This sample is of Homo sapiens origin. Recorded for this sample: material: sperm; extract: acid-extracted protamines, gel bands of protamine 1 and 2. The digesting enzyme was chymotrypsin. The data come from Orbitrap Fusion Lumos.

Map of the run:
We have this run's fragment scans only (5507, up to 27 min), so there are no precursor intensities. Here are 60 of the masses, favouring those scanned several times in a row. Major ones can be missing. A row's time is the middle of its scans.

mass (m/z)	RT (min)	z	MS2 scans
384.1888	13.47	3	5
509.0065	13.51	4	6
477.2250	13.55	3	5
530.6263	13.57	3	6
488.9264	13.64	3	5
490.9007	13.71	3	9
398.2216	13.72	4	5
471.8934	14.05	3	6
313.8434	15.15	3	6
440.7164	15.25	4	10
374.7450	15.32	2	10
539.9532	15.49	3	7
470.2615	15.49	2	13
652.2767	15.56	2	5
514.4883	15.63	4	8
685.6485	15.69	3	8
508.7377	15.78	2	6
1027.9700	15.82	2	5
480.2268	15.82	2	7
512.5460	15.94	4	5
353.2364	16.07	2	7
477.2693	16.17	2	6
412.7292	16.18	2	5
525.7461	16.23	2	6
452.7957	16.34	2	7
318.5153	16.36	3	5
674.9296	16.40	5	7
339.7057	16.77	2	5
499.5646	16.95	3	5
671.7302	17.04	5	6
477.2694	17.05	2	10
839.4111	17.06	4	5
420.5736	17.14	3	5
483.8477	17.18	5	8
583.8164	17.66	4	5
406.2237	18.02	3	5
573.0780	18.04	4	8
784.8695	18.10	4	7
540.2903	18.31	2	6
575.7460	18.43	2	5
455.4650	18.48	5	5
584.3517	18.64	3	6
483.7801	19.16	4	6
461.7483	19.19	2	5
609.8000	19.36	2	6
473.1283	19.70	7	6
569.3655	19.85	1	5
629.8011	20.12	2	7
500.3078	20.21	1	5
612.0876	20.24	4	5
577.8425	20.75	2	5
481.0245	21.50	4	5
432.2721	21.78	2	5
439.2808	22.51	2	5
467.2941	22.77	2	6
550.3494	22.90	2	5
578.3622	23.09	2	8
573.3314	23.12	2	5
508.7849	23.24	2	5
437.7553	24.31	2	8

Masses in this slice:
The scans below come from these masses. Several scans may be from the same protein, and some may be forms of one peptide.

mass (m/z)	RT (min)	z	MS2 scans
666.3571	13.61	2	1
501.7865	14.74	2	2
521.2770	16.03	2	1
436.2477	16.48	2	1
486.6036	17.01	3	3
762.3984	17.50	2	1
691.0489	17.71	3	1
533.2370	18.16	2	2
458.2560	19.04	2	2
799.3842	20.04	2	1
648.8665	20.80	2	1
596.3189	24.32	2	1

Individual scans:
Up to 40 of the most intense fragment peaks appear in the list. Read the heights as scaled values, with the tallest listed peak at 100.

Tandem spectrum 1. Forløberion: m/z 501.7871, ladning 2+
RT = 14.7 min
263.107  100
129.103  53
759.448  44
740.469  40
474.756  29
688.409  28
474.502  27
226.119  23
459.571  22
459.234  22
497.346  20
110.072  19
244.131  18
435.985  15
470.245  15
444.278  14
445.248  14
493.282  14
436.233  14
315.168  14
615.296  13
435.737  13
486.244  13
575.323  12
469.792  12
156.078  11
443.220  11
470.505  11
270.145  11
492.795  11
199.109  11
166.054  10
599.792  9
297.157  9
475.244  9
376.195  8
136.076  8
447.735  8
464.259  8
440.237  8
Assigned peaks: 166.05 -> y_1, 263.11 -> y_2, 376.20 -> y_3, 575.32 -> y_5, 688.41 -> y_6, 759.45 -> y_7, 444.28 -> y_8^2, 244.13 -> b_2, 315.17 -> b_3, 740.47 -> b_7, 199.11 -> y_2-CH4SO, 226.12 -> b_2-H2O, 297.16 -> b_3-H2O, 469.79 -> precursor-CH4SO^2
Proposed sequence: DKALKALPM[Oxidation], 99%

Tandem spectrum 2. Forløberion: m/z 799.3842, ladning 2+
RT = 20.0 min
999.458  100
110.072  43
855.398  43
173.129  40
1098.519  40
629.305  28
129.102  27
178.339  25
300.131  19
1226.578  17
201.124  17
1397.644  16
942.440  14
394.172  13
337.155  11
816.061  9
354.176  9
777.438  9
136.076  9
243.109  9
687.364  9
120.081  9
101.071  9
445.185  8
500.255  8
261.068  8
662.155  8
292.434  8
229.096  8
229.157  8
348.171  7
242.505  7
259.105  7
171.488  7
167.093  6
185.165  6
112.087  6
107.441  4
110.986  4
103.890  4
Assigned peaks: 629.31 -> y_5, 855.40 -> y_7, 942.44 -> y_8, 999.46 -> y_9, 1098.52 -> y_10, 1226.58 -> y_11, 1397.64 -> y_13, 201.12 -> b_2, 500.26 -> b_5, 354.18 -> b_4-H2O, 173.13 -> a_2, 243.11 -> int(NQ), 300.13 -> int(GNQ), 101.07 -> imm(Q), 112.09 -> imm(R-NH3), 120.08 -> imm(F), 136.08 -> imm(Y)
Proposed sequence: SIGNQVGSPESGRFY, 99%

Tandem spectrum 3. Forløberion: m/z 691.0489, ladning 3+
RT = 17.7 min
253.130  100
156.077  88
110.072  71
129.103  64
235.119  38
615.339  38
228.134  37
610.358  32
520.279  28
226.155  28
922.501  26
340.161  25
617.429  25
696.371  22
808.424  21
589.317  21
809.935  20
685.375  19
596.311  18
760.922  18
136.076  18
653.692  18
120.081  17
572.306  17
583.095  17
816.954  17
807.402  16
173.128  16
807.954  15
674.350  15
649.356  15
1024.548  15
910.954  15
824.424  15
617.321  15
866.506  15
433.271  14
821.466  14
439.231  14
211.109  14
Assigned peaks: 156.08 -> y_1, 253.13 -> y_2, 340.16 -> y_3, 439.23 -> y_4, 696.37 -> y_7, 824.42 -> y_8, 1024.55 -> y_10, 809.94 -> y_15^2, 922.50 -> y_17^2, 615.34 -> y_17^3, 228.13 -> b_2, 816.95 -> b_15^2, 866.51 -> b_16^2, 235.12 -> y_2-H2O, 807.40 -> y_8-NH3, 572.31 -> y_11-H2O^2, 211.11 -> b_2-NH3, 807.95 -> b_15-H2O^2, 685.38 -> precursor-NH3^3, 226.16 -> int(PK), 110.07 -> imm(H)
Proposed sequence: INPKKESIHSIQGSIVSPH, 99%

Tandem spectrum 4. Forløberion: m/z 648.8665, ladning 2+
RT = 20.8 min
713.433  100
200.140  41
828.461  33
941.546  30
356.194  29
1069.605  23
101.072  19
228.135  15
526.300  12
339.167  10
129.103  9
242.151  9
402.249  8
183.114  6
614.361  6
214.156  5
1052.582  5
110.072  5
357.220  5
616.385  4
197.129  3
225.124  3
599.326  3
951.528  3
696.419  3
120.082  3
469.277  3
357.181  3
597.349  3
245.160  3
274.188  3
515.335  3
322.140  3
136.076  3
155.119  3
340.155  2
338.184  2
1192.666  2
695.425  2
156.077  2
Assigned peaks: 274.19 -> y_2, 402.25 -> y_3, 515.34 -> y_4, 616.39 -> y_5, 713.43 -> y_6, 357.22 -> y_6^2, 828.46 -> y_7, 941.55 -> y_8, 1069.61 -> y_9, 228.14 -> b_2, 356.19 -> b_3, 469.28 -> b_4, 695.43 -> y_6-H2O, 1052.58 -> y_9-NH3, 526.30 -> y_9-H2O^2, 338.18 -> b_3-H2O, 339.17 -> b_3-NH3, 200.14 -> a_2, 214.16 -> int(LQ-CO), 242.15 -> int(LQ), 357.18 -> int(QID), 101.07 -> imm(Q)
Proposed sequence: NLQIDPTIQRV, 99%

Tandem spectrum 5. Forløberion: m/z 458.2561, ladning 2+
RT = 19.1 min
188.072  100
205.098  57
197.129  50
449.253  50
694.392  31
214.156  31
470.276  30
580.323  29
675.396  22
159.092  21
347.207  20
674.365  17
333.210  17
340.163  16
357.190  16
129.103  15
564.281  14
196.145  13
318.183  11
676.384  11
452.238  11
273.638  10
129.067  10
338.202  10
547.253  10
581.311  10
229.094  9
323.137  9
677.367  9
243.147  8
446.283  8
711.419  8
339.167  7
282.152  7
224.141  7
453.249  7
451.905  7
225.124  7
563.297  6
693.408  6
Assigned peaks: 205.10 -> y_1, 318.18 -> y_2, 446.28 -> y_3, 674.37 -> y_5, 711.42 -> b_6, 224.14 -> b_2-H2O, 225.12 -> b_2-NH3, 339.17 -> b_3-NH3, 580.32 -> b_5-H2O, 581.31 -> b_5-NH3, 693.41 -> b_6-H2O, 694.39 -> b_6-NH3, 347.21 -> b_6-H2O^2, 214.16 -> a_2, 449.25 -> precursor-H2O^2, 229.09 -> int(NN), 243.15 -> int(NK), 357.19 -> int(NNK), 470.28 -> int(INNK), 159.09 -> imm(W)
Proposed sequence: QINNKIW, 99%

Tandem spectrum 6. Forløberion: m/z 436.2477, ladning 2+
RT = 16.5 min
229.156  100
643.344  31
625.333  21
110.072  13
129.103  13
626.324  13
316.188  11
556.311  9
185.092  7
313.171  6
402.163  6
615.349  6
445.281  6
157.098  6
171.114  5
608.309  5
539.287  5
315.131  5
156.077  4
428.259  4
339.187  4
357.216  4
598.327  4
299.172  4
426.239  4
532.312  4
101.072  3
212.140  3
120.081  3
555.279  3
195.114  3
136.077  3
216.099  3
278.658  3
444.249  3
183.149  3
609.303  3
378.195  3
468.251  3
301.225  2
Assigned peaks: 229.16 -> y_2, 316.19 -> y_3, 444.25 -> y_4, 357.22 -> b_3, 556.31 -> b_5, 278.66 -> b_5^2, 643.34 -> b_6, 426.24 -> y_4-H2O, 539.29 -> b_5-NH3, 625.33 -> b_6-H2O, 313.17 -> b_6-H2O^2, 615.35 -> a_6, 157.10 -> int(SP-CO), 185.09 -> int(SP), 216.10 -> int(QS), 315.13 -> int(DAQ), 402.16 -> int(DAQS), 101.07 -> imm(Q)
Proposed sequence: KLDAQSPL, 80%

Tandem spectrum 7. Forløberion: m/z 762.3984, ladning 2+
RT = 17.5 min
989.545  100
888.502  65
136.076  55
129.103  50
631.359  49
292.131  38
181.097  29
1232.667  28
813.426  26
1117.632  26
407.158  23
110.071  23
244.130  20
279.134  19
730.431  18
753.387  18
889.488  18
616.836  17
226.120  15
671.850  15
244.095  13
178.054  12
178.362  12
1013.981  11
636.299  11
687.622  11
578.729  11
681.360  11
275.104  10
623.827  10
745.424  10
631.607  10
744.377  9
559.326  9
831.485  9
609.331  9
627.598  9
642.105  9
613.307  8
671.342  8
Assigned peaks: 279.13 -> y_2, 631.36 -> y_5, 730.43 -> y_6, 831.49 -> y_7, 888.50 -> y_8, 989.55 -> y_9, 1117.63 -> y_10, 559.33 -> y_10^2, 1232.67 -> y_11, 616.84 -> y_11^2, 292.13 -> b_2, 407.16 -> b_3, 636.30 -> b_5, 671.85 -> b_12^2, 275.10 -> b_2-NH3, 753.39 -> precursor-H2O^2, 244.10 -> int(QD), 244.13 -> int(DK), 136.08 -> imm(Y)
Proposed sequence: YQDKTGTVPRVPY, 99%

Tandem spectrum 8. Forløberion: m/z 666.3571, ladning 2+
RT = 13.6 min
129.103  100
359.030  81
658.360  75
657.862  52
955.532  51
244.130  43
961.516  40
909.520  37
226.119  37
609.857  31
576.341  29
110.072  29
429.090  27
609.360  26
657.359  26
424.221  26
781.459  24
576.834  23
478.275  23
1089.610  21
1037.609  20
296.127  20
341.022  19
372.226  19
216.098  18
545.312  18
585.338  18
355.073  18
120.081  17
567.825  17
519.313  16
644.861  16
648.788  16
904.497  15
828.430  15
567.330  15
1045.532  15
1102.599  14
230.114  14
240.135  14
Assigned peaks: 244.13 -> y_2, 955.53 -> y_9, 478.28 -> y_9^2, 1102.60 -> y_10, 230.11 -> b_2, 226.12 -> y_2-H2O, 657.36 -> precursor-H2O^2, 120.08 -> imm(F)
Proposed sequence: QTFPSGKRVSPQ, 40%

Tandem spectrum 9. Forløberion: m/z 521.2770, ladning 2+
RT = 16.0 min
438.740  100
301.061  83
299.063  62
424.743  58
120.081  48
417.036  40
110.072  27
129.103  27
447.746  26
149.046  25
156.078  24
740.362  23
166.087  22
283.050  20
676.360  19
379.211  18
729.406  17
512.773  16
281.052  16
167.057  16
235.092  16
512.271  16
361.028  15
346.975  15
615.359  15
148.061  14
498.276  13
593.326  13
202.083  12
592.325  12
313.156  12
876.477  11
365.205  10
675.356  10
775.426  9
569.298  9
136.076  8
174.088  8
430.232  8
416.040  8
Assigned peaks: 166.09 -> y_1, 313.16 -> y_2, 615.36 -> b_5, 729.41 -> b_7, 365.21 -> b_7^2, 876.48 -> b_8, 438.74 -> b_8^2, 430.23 -> b_8-NH3^2, 512.27 -> precursor-H2O^2, 120.08 -> imm(F), 512.77 -> precursor-H2O^2 iso1
Proposed sequence: SRKKDGGFF, 65%

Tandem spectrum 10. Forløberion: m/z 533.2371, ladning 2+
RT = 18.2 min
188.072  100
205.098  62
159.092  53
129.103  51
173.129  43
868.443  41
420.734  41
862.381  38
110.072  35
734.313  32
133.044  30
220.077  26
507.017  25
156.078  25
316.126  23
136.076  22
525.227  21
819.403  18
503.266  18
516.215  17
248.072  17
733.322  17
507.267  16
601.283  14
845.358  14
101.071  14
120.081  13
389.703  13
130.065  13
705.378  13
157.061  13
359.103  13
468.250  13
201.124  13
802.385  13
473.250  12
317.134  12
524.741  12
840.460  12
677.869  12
Assigned peaks: 205.10 -> y_1, 248.07 -> b_2, 733.32 -> b_6, 316.13 -> y_2-NH3, 359.10 -> b_3-H2O, 133.04 -> a_1, 220.08 -> a_2, 101.07 -> imm(Q), 159.09 -> imm(W)
Proposed sequence: C[Carbamidomethyl]SEKLDQW, 60%

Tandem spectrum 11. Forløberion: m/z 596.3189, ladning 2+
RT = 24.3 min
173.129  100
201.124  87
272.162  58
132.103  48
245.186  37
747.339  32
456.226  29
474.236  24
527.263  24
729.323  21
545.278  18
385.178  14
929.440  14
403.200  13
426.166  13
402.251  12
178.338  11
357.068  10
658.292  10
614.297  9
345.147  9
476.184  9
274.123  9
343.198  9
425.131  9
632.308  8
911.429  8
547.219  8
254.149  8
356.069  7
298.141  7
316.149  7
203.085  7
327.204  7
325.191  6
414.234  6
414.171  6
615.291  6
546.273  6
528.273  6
Assigned peaks: 132.10 -> y_1, 245.19 -> y_2, 201.12 -> b_2, 272.16 -> b_3, 403.20 -> b_4, 474.24 -> b_5, 545.28 -> b_6, 632.31 -> b_7, 747.34 -> b_8, 254.15 -> b_3-H2O, 456.23 -> b_5-H2O, 527.26 -> b_6-H2O, 614.30 -> b_7-H2O, 729.32 -> b_8-H2O, 929.44 -> b_10-H2O, 173.13 -> a_2, 203.09 -> int(AM), 274.12 -> int(AMA), 298.14 -> int(SDI-H2O), 316.15 -> int(SDI)
Proposed sequence: SLAMAASDISLL, 99%

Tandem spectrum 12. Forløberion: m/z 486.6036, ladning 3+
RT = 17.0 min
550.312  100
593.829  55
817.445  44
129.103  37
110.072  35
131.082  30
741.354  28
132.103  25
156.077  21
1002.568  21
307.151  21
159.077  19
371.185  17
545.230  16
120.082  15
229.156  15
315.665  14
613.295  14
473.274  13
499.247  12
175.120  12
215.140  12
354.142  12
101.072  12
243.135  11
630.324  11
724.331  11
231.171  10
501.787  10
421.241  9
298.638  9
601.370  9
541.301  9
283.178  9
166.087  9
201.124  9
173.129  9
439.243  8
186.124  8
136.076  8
Assigned peaks: 175.12 -> y_1, 601.37 -> y_5, 817.45 -> y_7, 473.27 -> y_8^2, 1002.57 -> y_9, 501.79 -> y_9^2, 550.31 -> y_10^2, 593.83 -> y_11^2, 159.08 -> b_2, 541.30 -> y_10-H2O^2, 131.08 -> a_2, 173.13 -> int(LS-CO), 186.12 -> int(GK), 201.12 -> int(LS), 283.18 -> int(PGK)
Proposed sequence: SALSPGKSEDVVLR, 99%

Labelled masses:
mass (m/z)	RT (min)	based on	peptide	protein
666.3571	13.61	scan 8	QTFPSGKRVSPQ (only a guess)	CIMIP2C, if the peptide is right
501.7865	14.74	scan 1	DKALKALPM[Oxidation]	LGB of Bos taurus, a contaminant
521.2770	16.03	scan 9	SRKKDGGFF (uncertain)	CFAP276, if the peptide is right
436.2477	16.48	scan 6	KLDAQSPL (uncertain)	SPACDR, if the peptide is right
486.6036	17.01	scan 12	SALSPGKSEDVVLR	ACRBP
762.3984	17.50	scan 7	YQDKTGTVPRVPY	CIMIP2C
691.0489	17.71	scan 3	INPKKESIHSIQGSIVSPH	CFAP276
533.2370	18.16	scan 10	C[Carbamidomethyl]SEKLDQW (uncertain)	LALBA of Bos taurus, a contaminant, if the peptide is right
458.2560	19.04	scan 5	QINNKIW	LALBA of Bos taurus, a contaminant
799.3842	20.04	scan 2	SIGNQVGSPESGRFY	ACRBP
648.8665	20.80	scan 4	NLQIDPTIQRV	KRT6A (or a close relative), a contaminant
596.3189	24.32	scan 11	SLAMAASDISLL	LGB of Bos taurus, a contaminant

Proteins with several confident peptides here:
- Scans 1 and 11: 2 peptides of Beta-lactoglobulin (LGB, P02754, Bos taurus), a common contaminant. These scans cover residues 37-48 and 153-161 of its 178 residues.
- Scans 2 and 12: 2 peptides of Acrosin-binding protein (ACRBP, Q8NEB7). These scans cover residues 415-429 and 516-529 of its 543 residues.